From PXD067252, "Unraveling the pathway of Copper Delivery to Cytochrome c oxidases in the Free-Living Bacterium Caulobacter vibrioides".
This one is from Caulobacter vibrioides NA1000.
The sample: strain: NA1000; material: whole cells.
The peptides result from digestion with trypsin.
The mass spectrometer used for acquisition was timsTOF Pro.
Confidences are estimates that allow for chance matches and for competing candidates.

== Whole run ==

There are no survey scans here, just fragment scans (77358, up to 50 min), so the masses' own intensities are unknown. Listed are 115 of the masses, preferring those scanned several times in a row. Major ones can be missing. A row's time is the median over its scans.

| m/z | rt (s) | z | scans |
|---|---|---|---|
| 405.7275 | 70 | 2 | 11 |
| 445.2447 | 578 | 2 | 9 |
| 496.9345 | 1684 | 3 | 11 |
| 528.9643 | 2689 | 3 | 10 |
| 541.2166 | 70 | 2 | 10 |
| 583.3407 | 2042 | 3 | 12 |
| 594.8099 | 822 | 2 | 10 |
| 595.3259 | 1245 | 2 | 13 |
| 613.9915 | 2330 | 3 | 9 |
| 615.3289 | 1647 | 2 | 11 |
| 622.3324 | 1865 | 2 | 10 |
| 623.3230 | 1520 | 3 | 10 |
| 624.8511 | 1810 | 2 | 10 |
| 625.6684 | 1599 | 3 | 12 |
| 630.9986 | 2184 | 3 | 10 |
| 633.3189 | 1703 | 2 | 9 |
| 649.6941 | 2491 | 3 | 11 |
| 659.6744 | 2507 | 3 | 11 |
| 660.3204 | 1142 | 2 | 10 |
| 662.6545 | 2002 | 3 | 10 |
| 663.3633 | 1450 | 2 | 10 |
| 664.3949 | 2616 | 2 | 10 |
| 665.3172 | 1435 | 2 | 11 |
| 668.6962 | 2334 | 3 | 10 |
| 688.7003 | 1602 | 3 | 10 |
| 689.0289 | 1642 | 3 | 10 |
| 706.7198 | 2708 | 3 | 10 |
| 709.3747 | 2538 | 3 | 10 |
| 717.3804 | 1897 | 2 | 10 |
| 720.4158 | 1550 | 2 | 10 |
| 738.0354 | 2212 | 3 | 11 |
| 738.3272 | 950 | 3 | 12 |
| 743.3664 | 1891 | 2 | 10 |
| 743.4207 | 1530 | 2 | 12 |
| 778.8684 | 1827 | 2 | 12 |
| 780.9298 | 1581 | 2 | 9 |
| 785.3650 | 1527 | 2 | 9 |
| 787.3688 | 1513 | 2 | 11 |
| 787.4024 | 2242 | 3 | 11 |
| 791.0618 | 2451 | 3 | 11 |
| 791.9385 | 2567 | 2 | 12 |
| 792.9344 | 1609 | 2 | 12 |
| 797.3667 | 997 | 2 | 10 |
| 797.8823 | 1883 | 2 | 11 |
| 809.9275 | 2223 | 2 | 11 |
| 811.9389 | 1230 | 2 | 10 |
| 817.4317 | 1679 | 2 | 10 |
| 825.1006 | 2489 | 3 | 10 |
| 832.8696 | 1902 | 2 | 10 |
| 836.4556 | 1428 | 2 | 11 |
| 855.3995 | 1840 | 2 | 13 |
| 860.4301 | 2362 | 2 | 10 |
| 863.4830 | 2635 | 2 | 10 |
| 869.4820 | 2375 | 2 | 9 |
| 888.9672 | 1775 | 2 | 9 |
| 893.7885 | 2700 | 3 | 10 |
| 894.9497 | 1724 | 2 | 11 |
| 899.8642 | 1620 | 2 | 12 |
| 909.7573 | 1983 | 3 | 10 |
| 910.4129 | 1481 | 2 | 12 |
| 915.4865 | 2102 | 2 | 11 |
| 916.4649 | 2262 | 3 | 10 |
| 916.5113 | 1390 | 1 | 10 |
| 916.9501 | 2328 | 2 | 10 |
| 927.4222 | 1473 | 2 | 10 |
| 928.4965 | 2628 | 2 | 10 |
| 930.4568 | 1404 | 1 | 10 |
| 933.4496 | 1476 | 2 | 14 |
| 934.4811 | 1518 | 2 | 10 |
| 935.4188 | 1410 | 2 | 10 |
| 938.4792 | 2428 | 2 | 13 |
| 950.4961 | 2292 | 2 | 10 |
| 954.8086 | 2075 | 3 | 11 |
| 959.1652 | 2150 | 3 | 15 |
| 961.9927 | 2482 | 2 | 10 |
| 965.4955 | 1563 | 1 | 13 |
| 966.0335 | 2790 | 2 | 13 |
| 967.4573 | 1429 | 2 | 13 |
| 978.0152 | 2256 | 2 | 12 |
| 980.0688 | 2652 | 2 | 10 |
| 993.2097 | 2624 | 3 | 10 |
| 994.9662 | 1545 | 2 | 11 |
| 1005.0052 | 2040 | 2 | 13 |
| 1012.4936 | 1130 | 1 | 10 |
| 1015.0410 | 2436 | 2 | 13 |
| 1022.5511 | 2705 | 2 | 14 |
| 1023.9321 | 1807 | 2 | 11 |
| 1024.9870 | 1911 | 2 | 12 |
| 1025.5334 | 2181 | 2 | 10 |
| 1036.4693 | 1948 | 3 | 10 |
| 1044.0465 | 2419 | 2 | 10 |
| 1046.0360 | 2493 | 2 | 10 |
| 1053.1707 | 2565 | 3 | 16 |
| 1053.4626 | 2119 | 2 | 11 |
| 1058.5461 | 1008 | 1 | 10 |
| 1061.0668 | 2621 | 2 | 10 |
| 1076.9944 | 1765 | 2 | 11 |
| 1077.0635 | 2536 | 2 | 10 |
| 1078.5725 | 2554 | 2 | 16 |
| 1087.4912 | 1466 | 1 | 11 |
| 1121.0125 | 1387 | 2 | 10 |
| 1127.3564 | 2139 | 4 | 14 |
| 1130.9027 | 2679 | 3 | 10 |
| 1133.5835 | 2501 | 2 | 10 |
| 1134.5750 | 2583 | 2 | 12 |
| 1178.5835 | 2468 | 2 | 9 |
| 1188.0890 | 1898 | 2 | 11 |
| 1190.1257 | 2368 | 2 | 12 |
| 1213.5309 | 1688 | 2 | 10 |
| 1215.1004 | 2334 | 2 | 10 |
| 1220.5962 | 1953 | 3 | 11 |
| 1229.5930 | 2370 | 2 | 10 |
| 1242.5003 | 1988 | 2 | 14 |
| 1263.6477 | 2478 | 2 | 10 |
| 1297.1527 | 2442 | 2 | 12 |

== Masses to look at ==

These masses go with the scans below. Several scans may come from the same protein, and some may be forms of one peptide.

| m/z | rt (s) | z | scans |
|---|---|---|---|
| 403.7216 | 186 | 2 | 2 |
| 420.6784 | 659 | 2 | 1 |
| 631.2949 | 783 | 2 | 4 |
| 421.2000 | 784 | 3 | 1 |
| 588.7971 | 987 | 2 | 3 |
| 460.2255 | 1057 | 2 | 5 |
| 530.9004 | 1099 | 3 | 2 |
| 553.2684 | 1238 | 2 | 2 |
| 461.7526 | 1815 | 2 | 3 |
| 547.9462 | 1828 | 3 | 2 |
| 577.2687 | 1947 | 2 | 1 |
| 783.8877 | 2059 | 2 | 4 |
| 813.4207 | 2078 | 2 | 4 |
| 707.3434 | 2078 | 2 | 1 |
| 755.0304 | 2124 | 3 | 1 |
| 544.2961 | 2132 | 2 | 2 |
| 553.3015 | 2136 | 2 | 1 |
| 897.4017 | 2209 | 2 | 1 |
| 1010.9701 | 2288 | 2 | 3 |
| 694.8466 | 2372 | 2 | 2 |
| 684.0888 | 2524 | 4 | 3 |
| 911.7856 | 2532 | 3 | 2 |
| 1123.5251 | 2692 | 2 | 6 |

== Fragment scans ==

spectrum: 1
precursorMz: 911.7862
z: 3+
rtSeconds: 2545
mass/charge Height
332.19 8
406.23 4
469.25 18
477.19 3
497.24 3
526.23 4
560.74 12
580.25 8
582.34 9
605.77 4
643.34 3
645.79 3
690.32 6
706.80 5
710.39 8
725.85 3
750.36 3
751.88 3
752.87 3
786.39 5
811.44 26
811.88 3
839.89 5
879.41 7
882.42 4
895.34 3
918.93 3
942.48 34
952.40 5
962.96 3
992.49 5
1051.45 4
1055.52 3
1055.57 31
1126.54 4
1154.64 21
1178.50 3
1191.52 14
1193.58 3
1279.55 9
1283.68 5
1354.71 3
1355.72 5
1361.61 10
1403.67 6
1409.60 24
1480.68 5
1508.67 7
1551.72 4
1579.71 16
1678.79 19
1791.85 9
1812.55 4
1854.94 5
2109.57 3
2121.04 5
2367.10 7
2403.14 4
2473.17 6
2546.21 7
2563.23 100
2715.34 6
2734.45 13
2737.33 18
Putative peptide: GIPVDMHEGEGVSAAEVIMTQLHAGGK (high, 99%)
Annotated peaks: y4 = 332.19, y5 = 469.25, y6 = 582.34, y7 = 710.39, y8 = 811.44, y8²⁺ = 406.23, y9 = 942.48, y10 = 1055.57, y11 = 1154.64, y12 = 1283.68, y13 = 1354.71, y19 = 1854.94, y20²⁺ = 992.49, y21 = 2121.04, y22²⁺ = 1126.54, y23 = 2367.10, y25 = 2563.23, b7 = 750.36, b8 = 879.41, b14²⁺ = 690.32, b16 = 1579.71, b17 = 1678.79, b17²⁺ = 839.89, b18 = 1791.85, b24 = 2473.17, y25-NH3 = 2546.21, b13-H2O²⁺ = 645.79, b14-H2O = 1361.61, int. PVDMH = 580.25

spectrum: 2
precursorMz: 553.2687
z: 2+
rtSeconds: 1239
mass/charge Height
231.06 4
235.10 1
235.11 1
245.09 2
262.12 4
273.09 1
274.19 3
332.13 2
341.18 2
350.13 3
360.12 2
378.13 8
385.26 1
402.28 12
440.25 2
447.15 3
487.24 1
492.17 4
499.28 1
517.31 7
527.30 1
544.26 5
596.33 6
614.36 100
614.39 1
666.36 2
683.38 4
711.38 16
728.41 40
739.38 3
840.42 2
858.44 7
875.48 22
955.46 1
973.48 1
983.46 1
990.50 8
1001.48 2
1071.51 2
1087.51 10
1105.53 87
Putative peptide: DDFNPDKVR (high, 99%)
Annotated peaks: y2 = 274.19, y3 = 402.28, y4 = 517.31, y5 = 614.36, y6 = 728.41, y7 = 875.48, y8 = 990.50, b2 = 231.06, b3 = 378.13, b4 = 492.17, y3-NH3 = 385.26, y6-NH3 = 711.38, y7-NH3 = 858.44, y8-NH3 = 973.48, y8-NH3²⁺ = 487.24, b3-H2O = 360.12, a3 = 350.13, p-H2O²⁺ = 544.26, p = 1105.53, int. FN = 262.12, int. PDK = 341.18, int. PDKV = 440.25

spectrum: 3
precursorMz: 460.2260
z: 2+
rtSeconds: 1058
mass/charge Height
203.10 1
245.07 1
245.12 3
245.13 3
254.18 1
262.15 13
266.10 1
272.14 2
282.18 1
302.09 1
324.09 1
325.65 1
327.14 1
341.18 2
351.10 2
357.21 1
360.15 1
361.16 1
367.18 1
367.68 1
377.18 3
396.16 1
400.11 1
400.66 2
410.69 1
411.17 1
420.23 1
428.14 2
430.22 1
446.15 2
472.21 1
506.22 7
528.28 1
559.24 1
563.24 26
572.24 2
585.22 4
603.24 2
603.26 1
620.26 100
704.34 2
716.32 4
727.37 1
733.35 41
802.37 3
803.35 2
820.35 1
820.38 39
Putative peptide: VSLGGEDSR (high, 99%)
Annotated peaks: y2 = 262.15, y3 = 377.18, y4 = 506.22, y5 = 563.24, y6 = 620.26, y7 = 733.35, y7²⁺ = 367.18, y8 = 820.38, y8²⁺ = 410.69, b4 = 357.21, y2-NH3 = 245.13, y3-NH3 = 360.15, y6-NH3 = 603.24, y7-NH3 = 716.32, y8-H2O = 802.37, y8-NH3 = 803.35, b3-H2O = 282.18, int. ED = 245.07

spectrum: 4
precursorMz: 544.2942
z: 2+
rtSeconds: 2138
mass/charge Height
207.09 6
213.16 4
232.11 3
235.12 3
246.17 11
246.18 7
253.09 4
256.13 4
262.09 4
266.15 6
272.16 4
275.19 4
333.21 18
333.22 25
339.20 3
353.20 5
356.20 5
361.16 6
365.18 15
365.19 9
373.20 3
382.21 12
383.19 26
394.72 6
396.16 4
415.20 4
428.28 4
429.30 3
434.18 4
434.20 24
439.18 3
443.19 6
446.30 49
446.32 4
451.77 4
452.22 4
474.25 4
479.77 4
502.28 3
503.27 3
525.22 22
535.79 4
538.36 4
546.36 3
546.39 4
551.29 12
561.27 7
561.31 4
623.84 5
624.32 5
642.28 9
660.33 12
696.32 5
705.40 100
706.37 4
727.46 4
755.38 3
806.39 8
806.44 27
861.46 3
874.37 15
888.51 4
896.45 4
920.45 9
Putative peptide: [-18.0106]-EGLTC[+57.0215]VLSVK (low, 60%); else something else (low, 40%)
Annotated peaks: y2 = 246.18, y3 = 333.22, y4 = 446.30, y6 = 705.40, y6²⁺ = 353.20, y7 = 806.44, b4 = 383.19, b6 = 642.28, b7 = 755.38, y4-H2O = 428.28, y7-H2O²⁺ = 394.72, y9-H2O²⁺ = 479.77, b4-H2O = 365.18, b5-H2O = 525.22, int. VL = 213.16, int. TC[+57.0215] = 262.09, int. GLT = 272.16, int. TC[+57.0215]V = 361.16

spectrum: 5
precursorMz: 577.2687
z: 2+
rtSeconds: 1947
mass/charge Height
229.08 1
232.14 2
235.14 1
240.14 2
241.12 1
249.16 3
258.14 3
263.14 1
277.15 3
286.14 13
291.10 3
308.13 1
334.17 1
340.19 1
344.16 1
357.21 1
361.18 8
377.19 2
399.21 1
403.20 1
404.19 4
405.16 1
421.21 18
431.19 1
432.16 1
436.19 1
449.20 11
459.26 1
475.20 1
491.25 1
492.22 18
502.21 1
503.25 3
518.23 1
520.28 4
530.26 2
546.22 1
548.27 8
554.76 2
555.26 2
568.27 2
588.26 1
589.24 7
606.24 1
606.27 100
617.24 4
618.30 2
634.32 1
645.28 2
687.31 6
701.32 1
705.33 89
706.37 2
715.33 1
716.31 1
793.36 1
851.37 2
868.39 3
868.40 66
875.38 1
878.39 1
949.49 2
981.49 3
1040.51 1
Putative peptide: unknown

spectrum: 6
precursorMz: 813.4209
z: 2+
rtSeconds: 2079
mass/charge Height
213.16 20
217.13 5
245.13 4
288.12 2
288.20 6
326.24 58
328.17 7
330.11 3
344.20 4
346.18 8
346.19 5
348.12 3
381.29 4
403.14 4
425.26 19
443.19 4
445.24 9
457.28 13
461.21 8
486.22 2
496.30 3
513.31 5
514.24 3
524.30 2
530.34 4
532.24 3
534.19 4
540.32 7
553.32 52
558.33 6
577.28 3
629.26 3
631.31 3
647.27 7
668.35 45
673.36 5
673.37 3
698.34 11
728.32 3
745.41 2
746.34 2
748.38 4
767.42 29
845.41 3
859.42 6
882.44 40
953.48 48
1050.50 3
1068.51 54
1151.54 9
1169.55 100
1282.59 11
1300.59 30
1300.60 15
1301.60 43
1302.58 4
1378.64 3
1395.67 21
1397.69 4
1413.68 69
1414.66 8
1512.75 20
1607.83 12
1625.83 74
Putative peptide: IVLMTDADVDGAHIR (high, 99%)
Annotated peaks: y2 = 288.20, y3 = 425.26, y4 = 496.30, y5 = 553.32, y6 = 668.35, y7 = 767.42, y8 = 882.44, y9 = 953.48, y10 = 1068.51, y11 = 1169.55, y12 = 1300.59, y13 = 1413.68, y14 = 1512.75, b2 = 213.16, b3 = 326.24, b4 = 457.28, b5 = 558.33, b6 = 673.36, b8 = 859.42, y10-H2O = 1050.50, y11-H2O = 1151.54, y12-H2O = 1282.59, y13-H2O = 1395.67, y13-H2O²⁺ = 698.34, b5-H2O = 540.32, a5 = 530.34, p = 1625.83, int. LM-CO = 217.13, int. LM = 245.13, int. VLM = 344.20, int. TDAD = 403.14, int. VLMT = 445.24, int. LMTD = 461.21, y12+i = 1301.60

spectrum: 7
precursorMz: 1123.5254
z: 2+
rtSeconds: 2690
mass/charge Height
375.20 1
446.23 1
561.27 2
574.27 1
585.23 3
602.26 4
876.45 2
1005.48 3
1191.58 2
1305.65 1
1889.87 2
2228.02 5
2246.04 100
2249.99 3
Putative peptide: GLGEMNPDQLWETTLDAEAR (fairly high, 90%)
Annotated peaks: y3 = 375.20, y4 = 446.23, y5 = 561.27, y8 = 876.45, y9 = 1005.48, y10 = 1191.58, y16 = 1889.87, b6 = 602.26, b6-NH3 = 585.23, a6 = 574.27, p = 2246.04

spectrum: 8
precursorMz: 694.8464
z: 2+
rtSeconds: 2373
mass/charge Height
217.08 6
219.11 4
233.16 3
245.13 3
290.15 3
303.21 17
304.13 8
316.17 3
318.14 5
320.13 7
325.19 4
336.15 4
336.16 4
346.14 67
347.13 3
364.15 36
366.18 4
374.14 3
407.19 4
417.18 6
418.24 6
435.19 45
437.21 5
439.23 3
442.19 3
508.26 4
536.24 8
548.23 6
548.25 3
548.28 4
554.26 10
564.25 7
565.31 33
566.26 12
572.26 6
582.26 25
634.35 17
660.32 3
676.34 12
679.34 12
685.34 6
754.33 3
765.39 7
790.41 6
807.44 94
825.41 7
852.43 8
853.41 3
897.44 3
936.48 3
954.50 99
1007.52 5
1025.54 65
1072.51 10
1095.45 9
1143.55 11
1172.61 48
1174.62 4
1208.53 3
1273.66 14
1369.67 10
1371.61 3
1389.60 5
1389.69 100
Putative peptide: DTFAFIEFDRK (high, 99%)
Annotated peaks: y2 = 303.21, y3 = 418.24, y4 = 565.31, y6 = 807.44, y7 = 954.50, y8 = 1025.54, y9 = 1172.61, y10 = 1273.66, b2 = 217.08, b3 = 364.15, b4 = 435.19, b5 = 582.26, y4-NH3 = 548.28, y5-H2O = 676.34, y6-NH3 = 790.41, y7-H2O = 936.48, y8-H2O = 1007.52, b3-H2O = 346.14, b4-H2O = 417.18, b5-H2O = 564.25, a3 = 336.15, a4 = 407.19, a5 = 554.26, int. FA = 219.11, int. FAF = 366.18, int. EFDR = 548.25

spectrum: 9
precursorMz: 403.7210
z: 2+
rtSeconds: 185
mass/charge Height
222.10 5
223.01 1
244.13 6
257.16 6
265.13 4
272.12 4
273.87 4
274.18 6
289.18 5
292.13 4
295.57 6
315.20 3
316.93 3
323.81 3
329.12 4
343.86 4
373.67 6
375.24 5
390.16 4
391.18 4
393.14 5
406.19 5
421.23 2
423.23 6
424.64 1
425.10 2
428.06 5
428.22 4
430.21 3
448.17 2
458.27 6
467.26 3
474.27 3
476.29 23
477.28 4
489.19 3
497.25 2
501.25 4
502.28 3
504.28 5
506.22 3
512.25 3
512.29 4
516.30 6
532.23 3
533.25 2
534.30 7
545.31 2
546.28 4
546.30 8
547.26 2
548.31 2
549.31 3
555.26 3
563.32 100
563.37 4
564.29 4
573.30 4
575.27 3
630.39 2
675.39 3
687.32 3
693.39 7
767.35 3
Putative peptide: DKSTTVR (high, 98%)
Annotated peaks: y2 = 274.18, y3 = 375.24, y4 = 476.29, y5 = 563.32, b2 = 244.13, b5 = 533.25, y2-NH3 = 257.16, y4-H2O = 458.27, y5-H2O = 545.31, y5-NH3 = 546.28

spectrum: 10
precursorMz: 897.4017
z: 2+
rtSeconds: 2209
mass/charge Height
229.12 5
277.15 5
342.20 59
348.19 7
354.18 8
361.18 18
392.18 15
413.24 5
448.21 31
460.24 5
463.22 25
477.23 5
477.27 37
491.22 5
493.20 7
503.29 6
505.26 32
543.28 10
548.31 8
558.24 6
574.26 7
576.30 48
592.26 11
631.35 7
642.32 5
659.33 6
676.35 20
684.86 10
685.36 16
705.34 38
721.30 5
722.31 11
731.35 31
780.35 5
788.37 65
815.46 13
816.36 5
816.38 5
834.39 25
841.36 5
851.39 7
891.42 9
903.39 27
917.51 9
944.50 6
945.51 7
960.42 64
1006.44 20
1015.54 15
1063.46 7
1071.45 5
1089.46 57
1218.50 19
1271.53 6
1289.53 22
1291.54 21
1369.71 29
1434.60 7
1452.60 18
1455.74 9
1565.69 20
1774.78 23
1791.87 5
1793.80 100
Putative peptide: LDLYAEEGDGPWSGER (high, 99%)
Annotated peaks: y3 = 361.18, y4 = 448.21, y6 = 731.35, y7 = 788.37, y8 = 903.39, y9 = 960.42, y10 = 1089.46, y11 = 1218.50, y12 = 1289.53, y13 = 1452.60, y14 = 1565.69, b2 = 229.12, b3 = 342.20, b4 = 505.26, b5 = 576.30, b6 = 705.34, b7 = 834.39, b8 = 891.42, b9 = 1006.44, b10 = 1063.46, y10-H2O = 1071.45, y12-H2O = 1271.53, y13-H2O = 1434.60, b7-H2O = 816.38, a4 = 477.27, a5 = 548.31, p = 1793.80, int. LYA = 348.19, int. DLY = 392.18, int. DLYA = 463.22, int. LYAE = 477.23

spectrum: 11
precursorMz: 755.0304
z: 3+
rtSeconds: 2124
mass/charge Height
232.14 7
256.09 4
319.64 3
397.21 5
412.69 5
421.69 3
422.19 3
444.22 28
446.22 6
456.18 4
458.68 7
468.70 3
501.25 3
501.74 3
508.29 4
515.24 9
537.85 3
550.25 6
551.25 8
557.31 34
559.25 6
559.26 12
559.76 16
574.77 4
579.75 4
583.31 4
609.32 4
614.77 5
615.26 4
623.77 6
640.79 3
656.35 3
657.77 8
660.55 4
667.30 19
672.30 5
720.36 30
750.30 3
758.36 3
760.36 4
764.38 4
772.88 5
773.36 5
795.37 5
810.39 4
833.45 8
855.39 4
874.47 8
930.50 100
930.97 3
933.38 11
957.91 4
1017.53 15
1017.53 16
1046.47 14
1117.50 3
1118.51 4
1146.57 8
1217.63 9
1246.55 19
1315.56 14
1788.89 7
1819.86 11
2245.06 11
Putative peptide: SRADANGC[+57.0215]TLAESPIYLPDGR (high, 99%)
Annotated peaks: y2 = 232.14, y4 = 444.22, y5 = 557.31, y6 = 720.36, y7 = 833.45, y8 = 930.50, y9 = 1017.53, y10 = 1146.57, y11 = 1217.63, y11²⁺ = 609.32, b5 = 501.25, b7 = 672.30, b9 = 933.38, b10 = 1046.47, b11 = 1117.50, b11²⁺ = 559.26, b12 = 1246.55, b12²⁺ = 623.77, b13²⁺ = 667.30, b17 = 1819.86, b9-NH3²⁺ = 458.68, b11-H2O²⁺ = 550.25, b12-H2O²⁺ = 614.77, b12-NH3²⁺ = 615.26, b13-H2O = 1315.56, b11+i = 1118.51

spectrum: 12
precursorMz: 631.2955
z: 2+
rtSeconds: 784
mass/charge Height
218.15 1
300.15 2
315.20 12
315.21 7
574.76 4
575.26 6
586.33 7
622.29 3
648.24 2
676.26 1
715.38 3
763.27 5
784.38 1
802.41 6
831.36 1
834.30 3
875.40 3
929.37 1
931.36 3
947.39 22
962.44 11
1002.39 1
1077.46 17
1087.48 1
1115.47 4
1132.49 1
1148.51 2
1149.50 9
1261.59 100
Putative peptide: LADC[+57.0215]SERDPAK (high, 99%)
Annotated peaks: y2 = 218.15, y3 = 315.20, y5 = 586.33, y6 = 715.38, y7 = 802.41, y8 = 962.44, y9 = 1077.46, y10 = 1148.51, y10²⁺ = 574.76, b3 = 300.15, b6 = 676.26, b8 = 947.39, b10 = 1115.47, b8-H2O = 929.37, p-H2O²⁺ = 622.29, p = 1261.59

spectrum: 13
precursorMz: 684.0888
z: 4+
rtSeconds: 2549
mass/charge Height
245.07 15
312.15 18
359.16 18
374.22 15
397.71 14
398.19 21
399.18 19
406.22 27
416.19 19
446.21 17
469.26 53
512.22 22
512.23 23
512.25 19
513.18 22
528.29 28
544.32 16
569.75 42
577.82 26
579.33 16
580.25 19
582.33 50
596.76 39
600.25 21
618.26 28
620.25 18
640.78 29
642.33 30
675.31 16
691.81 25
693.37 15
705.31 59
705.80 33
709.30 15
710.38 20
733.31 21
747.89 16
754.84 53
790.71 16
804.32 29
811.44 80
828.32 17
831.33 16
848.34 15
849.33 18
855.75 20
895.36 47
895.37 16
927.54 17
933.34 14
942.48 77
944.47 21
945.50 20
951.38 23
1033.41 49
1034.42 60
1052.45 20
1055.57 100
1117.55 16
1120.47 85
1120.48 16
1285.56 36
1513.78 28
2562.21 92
The same neutral mass as scan 1, in a different charge state and at about the same time. Shared peaks include that scan's y5, y6, y7, y8, y9 and y10.
Putative peptide: GIPVDMHEGEGVSAAEVIMTQLHAGGK (fairly high, 90%)
Annotated peaks: y5 = 469.26, y6 = 582.33, y7 = 710.38, y8 = 811.44, y8²⁺ = 406.22, y9 = 942.48, y10 = 1055.57, y10²⁺ = 528.29, y11²⁺ = 577.82, y12²⁺ = 642.33, y7-NH3 = 693.37, y8-NH3²⁺ = 397.71, y15-H2O²⁺ = 747.89, y22-H2O²⁺ = 1117.55, int. PVD = 312.15, int. DMHE = 513.18, int. PVDMH = 580.25, int. PVDMHE = 709.30

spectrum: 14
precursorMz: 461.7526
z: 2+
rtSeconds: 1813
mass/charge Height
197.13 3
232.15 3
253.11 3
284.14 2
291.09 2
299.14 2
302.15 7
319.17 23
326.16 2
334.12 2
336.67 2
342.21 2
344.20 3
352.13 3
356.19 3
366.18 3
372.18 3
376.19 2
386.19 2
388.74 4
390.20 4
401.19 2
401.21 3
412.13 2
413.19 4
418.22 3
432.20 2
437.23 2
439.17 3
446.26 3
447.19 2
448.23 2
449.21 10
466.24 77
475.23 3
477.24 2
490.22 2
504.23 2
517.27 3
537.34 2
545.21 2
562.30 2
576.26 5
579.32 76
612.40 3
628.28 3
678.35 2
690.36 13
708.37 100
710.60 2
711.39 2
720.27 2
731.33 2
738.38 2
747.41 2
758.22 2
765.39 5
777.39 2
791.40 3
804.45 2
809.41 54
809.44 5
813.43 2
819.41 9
Putative peptide: LTEIFSGR (high, 99%)
Annotated peaks: y3 = 319.17, y4 = 466.24, y5 = 579.32, y6 = 708.37, y7 = 809.41, y3-NH3 = 302.15, y4-H2O = 448.23, y4-NH3 = 449.21, y5-NH3 = 562.30, y6-H2O = 690.36, y7-H2O = 791.40, b2-H2O = 197.13, int. EIF = 390.20

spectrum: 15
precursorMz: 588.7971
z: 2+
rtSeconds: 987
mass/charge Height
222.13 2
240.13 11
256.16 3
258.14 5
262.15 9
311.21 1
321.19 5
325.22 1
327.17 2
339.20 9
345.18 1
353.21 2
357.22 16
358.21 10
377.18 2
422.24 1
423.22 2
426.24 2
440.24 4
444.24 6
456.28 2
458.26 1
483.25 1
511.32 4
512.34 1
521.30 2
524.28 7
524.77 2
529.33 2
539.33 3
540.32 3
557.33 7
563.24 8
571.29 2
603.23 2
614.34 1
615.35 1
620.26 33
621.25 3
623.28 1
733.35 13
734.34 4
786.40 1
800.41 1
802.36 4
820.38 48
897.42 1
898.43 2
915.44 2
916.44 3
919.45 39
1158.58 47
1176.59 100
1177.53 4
Relative to scan 3, the neutral mass is about 257.14 Da heavier. The peaks in common include scan 3's y2, y3, y5, y6, y7 and y8. Shifted by that mass: that scan's b4 to 614.34 (b6 here).
Putative peptide: EKVSLGGEDSR (high, 99%)
Annotated peaks: y2 = 262.15, y3 = 377.18, y5 = 563.24, y6 = 620.26, y7 = 733.35, y8 = 820.38, y9 = 919.45, y10²⁺ = 524.28, b2 = 258.14, b3 = 357.22, b4 = 444.24, b5 = 557.33, b6 = 614.34, b8 = 800.41, b9 = 915.44, y6-NH3 = 603.23, y8-H2O = 802.36, b2-H2O = 240.13, b3-H2O = 339.20, b4-H2O = 426.24, b5-H2O = 539.33, b9-H2O = 897.42, b9-NH3 = 898.43, p = 1176.59

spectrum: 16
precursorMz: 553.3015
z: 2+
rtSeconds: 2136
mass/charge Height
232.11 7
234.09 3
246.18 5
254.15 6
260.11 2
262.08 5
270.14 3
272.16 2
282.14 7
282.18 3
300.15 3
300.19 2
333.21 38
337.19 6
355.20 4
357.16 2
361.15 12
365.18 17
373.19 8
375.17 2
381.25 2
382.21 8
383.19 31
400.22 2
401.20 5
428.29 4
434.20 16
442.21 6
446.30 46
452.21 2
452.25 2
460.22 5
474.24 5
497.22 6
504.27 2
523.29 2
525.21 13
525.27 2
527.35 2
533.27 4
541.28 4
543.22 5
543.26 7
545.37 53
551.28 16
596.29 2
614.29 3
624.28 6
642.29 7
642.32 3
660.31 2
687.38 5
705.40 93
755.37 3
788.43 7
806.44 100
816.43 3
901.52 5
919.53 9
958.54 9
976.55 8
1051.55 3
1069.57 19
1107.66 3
Putative peptide: EGLTC[+57.0215]VLSVK (high, 99%)
Annotated peaks: y2 = 246.18, y3 = 333.21, y4 = 446.30, y5 = 545.37, y6 = 705.40, y7 = 806.44, y8 = 919.53, y9 = 976.55, b3 = 300.15, b4 = 401.20, b6 = 660.31, y4-H2O = 428.29, y5-H2O = 527.35, y6-H2O = 687.38, y7-H2O = 788.43, y8-H2O = 901.52, y9-H2O = 958.54, b3-H2O = 282.14, b4-H2O = 383.19, b5-H2O = 543.22, b6-H2O = 642.29, b7-H2O = 755.37, a3 = 272.16, int. C[+57.0215]V-CO = 232.11, int. TC[+57.0215]-CO = 234.09, int. C[+57.0215]V = 260.11, int. TC[+57.0215] = 262.08, int. VLS-H2O = 282.18, int. VLS = 300.19, int. LTC[+57.0215]-H2O = 357.16, int. TC[+57.0215]V = 361.15, int. C[+57.0215]VL = 373.19, int. LTC[+57.0215] = 375.17, int. C[+57.0215]VLS = 460.22, int. LTC[+57.0215]V = 474.24

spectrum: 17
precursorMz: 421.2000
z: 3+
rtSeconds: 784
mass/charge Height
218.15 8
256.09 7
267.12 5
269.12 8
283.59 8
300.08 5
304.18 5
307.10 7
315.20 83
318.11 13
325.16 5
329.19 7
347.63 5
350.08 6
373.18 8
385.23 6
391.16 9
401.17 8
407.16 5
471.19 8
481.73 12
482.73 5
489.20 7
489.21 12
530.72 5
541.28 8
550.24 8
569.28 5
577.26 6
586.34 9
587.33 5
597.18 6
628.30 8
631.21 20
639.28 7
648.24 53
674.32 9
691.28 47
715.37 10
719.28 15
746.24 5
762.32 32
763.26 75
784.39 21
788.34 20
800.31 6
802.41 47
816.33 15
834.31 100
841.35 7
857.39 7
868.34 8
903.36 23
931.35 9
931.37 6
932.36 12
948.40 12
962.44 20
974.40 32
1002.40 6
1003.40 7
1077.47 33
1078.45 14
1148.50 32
Same neutral mass as scan 12, at another charge and at about the same time. Shared peaks include scan 12's y2, y3, y5, y6, y7, y8, y9 and y10.
Putative peptide: LADC[+57.0215]SERDPAK (high, 99%)
Annotated peaks: y2 = 218.15, y3 = 315.20, y5 = 586.34, y6 = 715.37, y7 = 802.41, y8 = 962.44, y8²⁺ = 481.73, y9 = 1077.47, y10 = 1148.50, y7-H2O = 784.39, y9-NH3²⁺ = 530.72, int. SER = 373.18

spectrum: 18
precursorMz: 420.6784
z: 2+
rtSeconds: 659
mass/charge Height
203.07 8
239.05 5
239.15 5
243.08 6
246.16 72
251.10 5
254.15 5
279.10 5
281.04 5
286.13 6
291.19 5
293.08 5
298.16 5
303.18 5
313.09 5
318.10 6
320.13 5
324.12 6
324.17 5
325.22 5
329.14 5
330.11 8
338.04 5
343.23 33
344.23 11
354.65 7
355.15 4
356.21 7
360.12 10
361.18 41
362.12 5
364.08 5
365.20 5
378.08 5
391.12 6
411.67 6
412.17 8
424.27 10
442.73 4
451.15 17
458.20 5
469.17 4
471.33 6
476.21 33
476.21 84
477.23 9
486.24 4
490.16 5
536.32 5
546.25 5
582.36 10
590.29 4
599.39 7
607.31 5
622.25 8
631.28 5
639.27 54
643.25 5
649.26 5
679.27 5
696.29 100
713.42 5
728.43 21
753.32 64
Putative peptide: SGGYDDAR (high, 99%)
Annotated peaks: y2 = 246.16, y3 = 361.18, y4 = 476.21, y5 = 639.27, y6 = 696.29, y7 = 753.32, y4-H2O = 458.20, y5-NH3 = 622.25, y6-NH3 = 679.27, int. YD-CO = 251.10, int. YD = 279.10, int. GYDD = 451.15
Another precursor seems to contribute: LEQKPVK, charge 2, m/z 421.26; its peaks: y3 = 343.23, y4 = 471.33, y5 = 599.39, y6 = 728.43

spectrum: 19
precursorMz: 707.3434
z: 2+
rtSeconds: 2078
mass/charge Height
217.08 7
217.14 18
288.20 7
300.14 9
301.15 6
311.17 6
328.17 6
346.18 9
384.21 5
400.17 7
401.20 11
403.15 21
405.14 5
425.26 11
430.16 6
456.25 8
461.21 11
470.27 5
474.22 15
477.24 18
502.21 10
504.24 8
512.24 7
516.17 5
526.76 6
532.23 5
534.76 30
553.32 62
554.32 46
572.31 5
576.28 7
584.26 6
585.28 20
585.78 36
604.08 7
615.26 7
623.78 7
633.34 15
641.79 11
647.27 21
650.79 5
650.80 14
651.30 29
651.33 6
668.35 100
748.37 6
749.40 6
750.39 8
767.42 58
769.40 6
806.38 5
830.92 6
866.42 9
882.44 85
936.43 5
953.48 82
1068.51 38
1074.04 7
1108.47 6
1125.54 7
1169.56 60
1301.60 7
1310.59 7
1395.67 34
Relative to scan 6, this peptide measures about 212.15 Da lighter. The peaks in common include that scan's y3, y5, y6, y7, y8, y9, y10 and y11. Moved by the same mass: scan 6's b5 to 346.18 (b3 here), b6 to 461.21 (b4 here), b8 to 647.27 (b6 here).
Putative peptide: LMTDADVDGAHIR (high, 99%)
Annotated peaks: y2 = 288.20, y3 = 425.26, y5 = 553.32, y6 = 668.35, y7 = 767.42, y7²⁺ = 384.21, y8 = 882.44, y9 = 953.48, y9²⁺ = 477.24, y10 = 1068.51, y10²⁺ = 534.76, y11 = 1169.56, y11²⁺ = 585.28, y12²⁺ = 650.80, b3 = 346.18, b4 = 461.21, b6 = 647.27, y6-NH3 = 651.33, y7-H2O = 749.40, y7-NH3 = 750.39, y11-H2O²⁺ = 576.28, y12-H2O²⁺ = 641.79, b3-H2O = 328.17, b11-H2O = 1108.47, a2 = 217.14, int. TD = 217.08, int. TDAD = 403.15

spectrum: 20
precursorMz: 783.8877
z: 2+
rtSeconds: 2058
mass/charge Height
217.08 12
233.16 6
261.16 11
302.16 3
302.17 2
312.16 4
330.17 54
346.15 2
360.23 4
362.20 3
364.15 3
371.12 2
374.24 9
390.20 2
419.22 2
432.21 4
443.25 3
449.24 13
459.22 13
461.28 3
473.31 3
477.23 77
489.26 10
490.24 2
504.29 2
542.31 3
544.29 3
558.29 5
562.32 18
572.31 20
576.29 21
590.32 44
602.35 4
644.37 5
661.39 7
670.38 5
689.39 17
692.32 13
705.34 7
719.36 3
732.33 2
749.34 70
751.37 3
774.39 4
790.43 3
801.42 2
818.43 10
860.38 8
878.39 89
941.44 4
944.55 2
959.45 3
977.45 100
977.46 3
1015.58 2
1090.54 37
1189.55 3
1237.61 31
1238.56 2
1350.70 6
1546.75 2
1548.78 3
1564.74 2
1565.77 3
Putative peptide: SEIFIVEGDSAGGSAK (high, 99%)
Annotated peaks: y4 = 362.20, y5 = 419.22, y8 = 692.32, y9 = 749.34, y10 = 878.39, y11 = 977.45, y12 = 1090.54, y13 = 1237.61, y14 = 1350.70, b2 = 217.08, b3 = 330.17, b4 = 477.23, b5 = 590.32, b6 = 689.39, b7 = 818.43, y10-H2O = 860.38, y11-H2O = 959.45, b3-H2O = 312.16, b4-H2O = 459.22, b5-H2O = 572.31, a3 = 302.17, a4 = 449.24, a5 = 562.32, a6 = 661.39, int. IF-CO = 233.16, int. IF = 261.16, int. FIV = 360.23, int. IFI = 374.24, int. EIF = 390.20, int. IFIV = 473.31

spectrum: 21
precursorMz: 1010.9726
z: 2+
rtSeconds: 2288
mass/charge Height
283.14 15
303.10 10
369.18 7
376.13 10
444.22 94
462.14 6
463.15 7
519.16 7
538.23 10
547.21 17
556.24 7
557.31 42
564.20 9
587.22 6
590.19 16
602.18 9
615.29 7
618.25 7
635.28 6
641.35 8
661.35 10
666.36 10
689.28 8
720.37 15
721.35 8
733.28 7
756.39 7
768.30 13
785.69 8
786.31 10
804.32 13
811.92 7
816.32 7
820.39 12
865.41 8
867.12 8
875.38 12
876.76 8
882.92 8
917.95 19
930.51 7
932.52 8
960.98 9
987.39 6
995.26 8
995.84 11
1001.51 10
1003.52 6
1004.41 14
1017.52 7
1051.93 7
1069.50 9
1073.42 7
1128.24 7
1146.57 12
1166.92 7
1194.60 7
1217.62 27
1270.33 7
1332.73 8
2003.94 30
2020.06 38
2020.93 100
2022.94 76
Against scan 11, this peptide measures about 242.14 Da lighter. The peaks in common include that scan's y4, y5, y6, y8, y9, y10 and y11. Moved by the same mass: that scan's b10 to 804.32 (b8 here), b11 to 875.38 (b9 here), b12 to 1004.41 (b10 here).
Putative peptide: ADAN[+0.9840]GC[+57.0215]TLAESPIYLPDGR (fairly high, 95%)
Annotated peaks: y4 = 444.22, y5 = 557.31, y6 = 720.37, y8 = 930.51, y9 = 1017.52, y10 = 1146.57, y11 = 1217.62, y17²⁺ = 917.95, b6 = 590.19, b8 = 804.32, b9 = 875.38, b10 = 1004.41, b8-H2O = 786.31, b10-NH3 = 987.39, b11-H2O = 1073.42, p = 2020.93

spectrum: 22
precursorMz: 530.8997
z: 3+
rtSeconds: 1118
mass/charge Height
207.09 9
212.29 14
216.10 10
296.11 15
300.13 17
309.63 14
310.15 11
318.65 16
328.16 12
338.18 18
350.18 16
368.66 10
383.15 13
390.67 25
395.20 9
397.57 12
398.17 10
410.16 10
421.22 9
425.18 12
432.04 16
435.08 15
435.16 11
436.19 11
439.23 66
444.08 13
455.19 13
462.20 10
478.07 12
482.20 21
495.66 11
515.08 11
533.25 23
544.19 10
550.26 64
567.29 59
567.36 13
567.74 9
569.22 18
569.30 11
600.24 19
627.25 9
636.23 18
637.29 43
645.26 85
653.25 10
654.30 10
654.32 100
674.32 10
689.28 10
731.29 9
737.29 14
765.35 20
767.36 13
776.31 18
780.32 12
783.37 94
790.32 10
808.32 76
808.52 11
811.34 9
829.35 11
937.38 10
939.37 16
Putative peptide: TAHN[+0.9840]GYYESQTYR (high, 98%)
Annotated peaks: y2 = 338.18, y3 = 439.23, y4 = 567.29, y5 = 654.32, y6 = 783.37, b3 = 310.15, b4 = 425.18, b5 = 482.20, b6 = 645.26, b7 = 808.32, b8 = 937.38, b11²⁺ = 627.25, y3-H2O = 421.22, y4-NH3 = 550.26, y5-NH3 = 637.29, y5-H2O²⁺ = 318.65, y6-H2O = 765.35, b7-H2O = 790.32, b10-H2O²⁺ = 567.74

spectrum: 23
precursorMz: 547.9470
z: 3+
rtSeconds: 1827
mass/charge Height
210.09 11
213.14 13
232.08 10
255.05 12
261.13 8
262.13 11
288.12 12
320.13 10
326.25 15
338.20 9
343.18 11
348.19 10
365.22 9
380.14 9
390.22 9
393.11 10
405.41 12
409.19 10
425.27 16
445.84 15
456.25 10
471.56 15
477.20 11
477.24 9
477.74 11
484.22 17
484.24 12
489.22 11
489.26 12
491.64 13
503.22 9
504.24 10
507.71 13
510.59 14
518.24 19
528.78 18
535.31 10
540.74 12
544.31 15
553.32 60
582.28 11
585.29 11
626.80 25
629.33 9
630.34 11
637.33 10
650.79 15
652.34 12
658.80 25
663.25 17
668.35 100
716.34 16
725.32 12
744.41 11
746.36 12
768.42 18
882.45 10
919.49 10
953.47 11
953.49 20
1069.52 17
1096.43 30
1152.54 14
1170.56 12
Against scan 6, the neutral mass is about 15.99 Da heavier. Recurring here: that scan's b3, y3, y5, y6, y8 and y9.
Putative peptide: IVLM[+15.9949]TDADVDGAHIR (high, 99%)
Annotated peaks: y3 = 425.27, y3²⁺ = 213.14, y5 = 553.32, y6 = 668.35, y8 = 882.45, y9 = 953.47, y9²⁺ = 477.24, y11²⁺ = 585.29, y12²⁺ = 658.80, b3 = 326.25, y11-NH3 = 1152.54, y12-CH4SO²⁺ = 626.80, int. TDA = 288.12, y9²⁺+i = 477.74

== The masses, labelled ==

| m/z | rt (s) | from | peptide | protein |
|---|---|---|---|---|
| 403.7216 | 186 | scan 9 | DKSTTVR | gyrB |
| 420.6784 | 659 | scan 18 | SGGYDDAR | 17 kDa surface antigen (A0A0H3C987) |
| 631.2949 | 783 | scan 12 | LADC[+57.0215]SERDPAK | gyrB |
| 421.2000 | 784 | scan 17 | LADC[+57.0215]SERDPAK | gyrB |
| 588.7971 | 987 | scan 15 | EKVSLGGEDSR | gyrB |
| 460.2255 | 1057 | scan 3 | VSLGGEDSR | gyrB |
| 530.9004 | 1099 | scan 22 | TAHN[+0.9840]GYYESQTYR | 17 kDa surface antigen (A0A0H3C987) |
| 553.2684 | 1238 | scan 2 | DDFNPDKVR | gyrB |
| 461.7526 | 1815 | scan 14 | LTEIFSGR | gyrB |
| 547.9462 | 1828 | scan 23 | IVLM[+15.9949]TDADVDGAHIR | gyrB |
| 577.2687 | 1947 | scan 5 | no label | - |
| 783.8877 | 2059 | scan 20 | SEIFIVEGDSAGGSAK | gyrB |
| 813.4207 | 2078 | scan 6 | IVLMTDADVDGAHIR | gyrB |
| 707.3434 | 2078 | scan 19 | LMTDADVDGAHIR | gyrB |
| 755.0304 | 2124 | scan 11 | SRADANGC[+57.0215]TLAESPIYLPDGR | 17 kDa surface antigen (A0A0H3C987) |
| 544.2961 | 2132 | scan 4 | [-18.0106]-EGLTC[+57.0215]VLSVK (uncertain) | gyrB, if the peptide is right |
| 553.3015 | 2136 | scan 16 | EGLTC[+57.0215]VLSVK | gyrB |
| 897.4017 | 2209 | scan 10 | LDLYAEEGDGPWSGER | gyrB |
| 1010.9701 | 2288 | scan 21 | ADAN[+0.9840]GC[+57.0215]TLAESPIYLPDGR | 17 kDa surface antigen (A0A0H3C987) |
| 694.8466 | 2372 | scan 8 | DTFAFIEFDRK | gyrB |
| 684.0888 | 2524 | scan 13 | GIPVDMHEGEGVSAAEVIMTQLHAGGK | gyrB |
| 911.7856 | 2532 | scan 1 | GIPVDMHEGEGVSAAEVIMTQLHAGGK | gyrB |
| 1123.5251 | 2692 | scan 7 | GLGEMNPDQLWETTLDAEAR | gyrB |

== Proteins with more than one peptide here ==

- Scans 1, 2, 3, 6, 7, 8, 9, 10, 12, 13, 14, 15, 16, 17, 19, 20 and 23: 14 peptides of DNA gyrase subunit B (gyrB, B8GXQ0). These scans cover residues 82-108, 190-200, 323-343, 424-450, 498-506, 510-524, 644-659, 699-706, 713-719 and 743-762 of its 805 residues. Scan 4 may belong here too.
- Scans 11, 18, 21 and 22: 4 peptides of 17 kDa surface antigen (CCNA_01386, A0A0H3C987). These scans cover residues 124-144 and 173-193 of its 213 residues.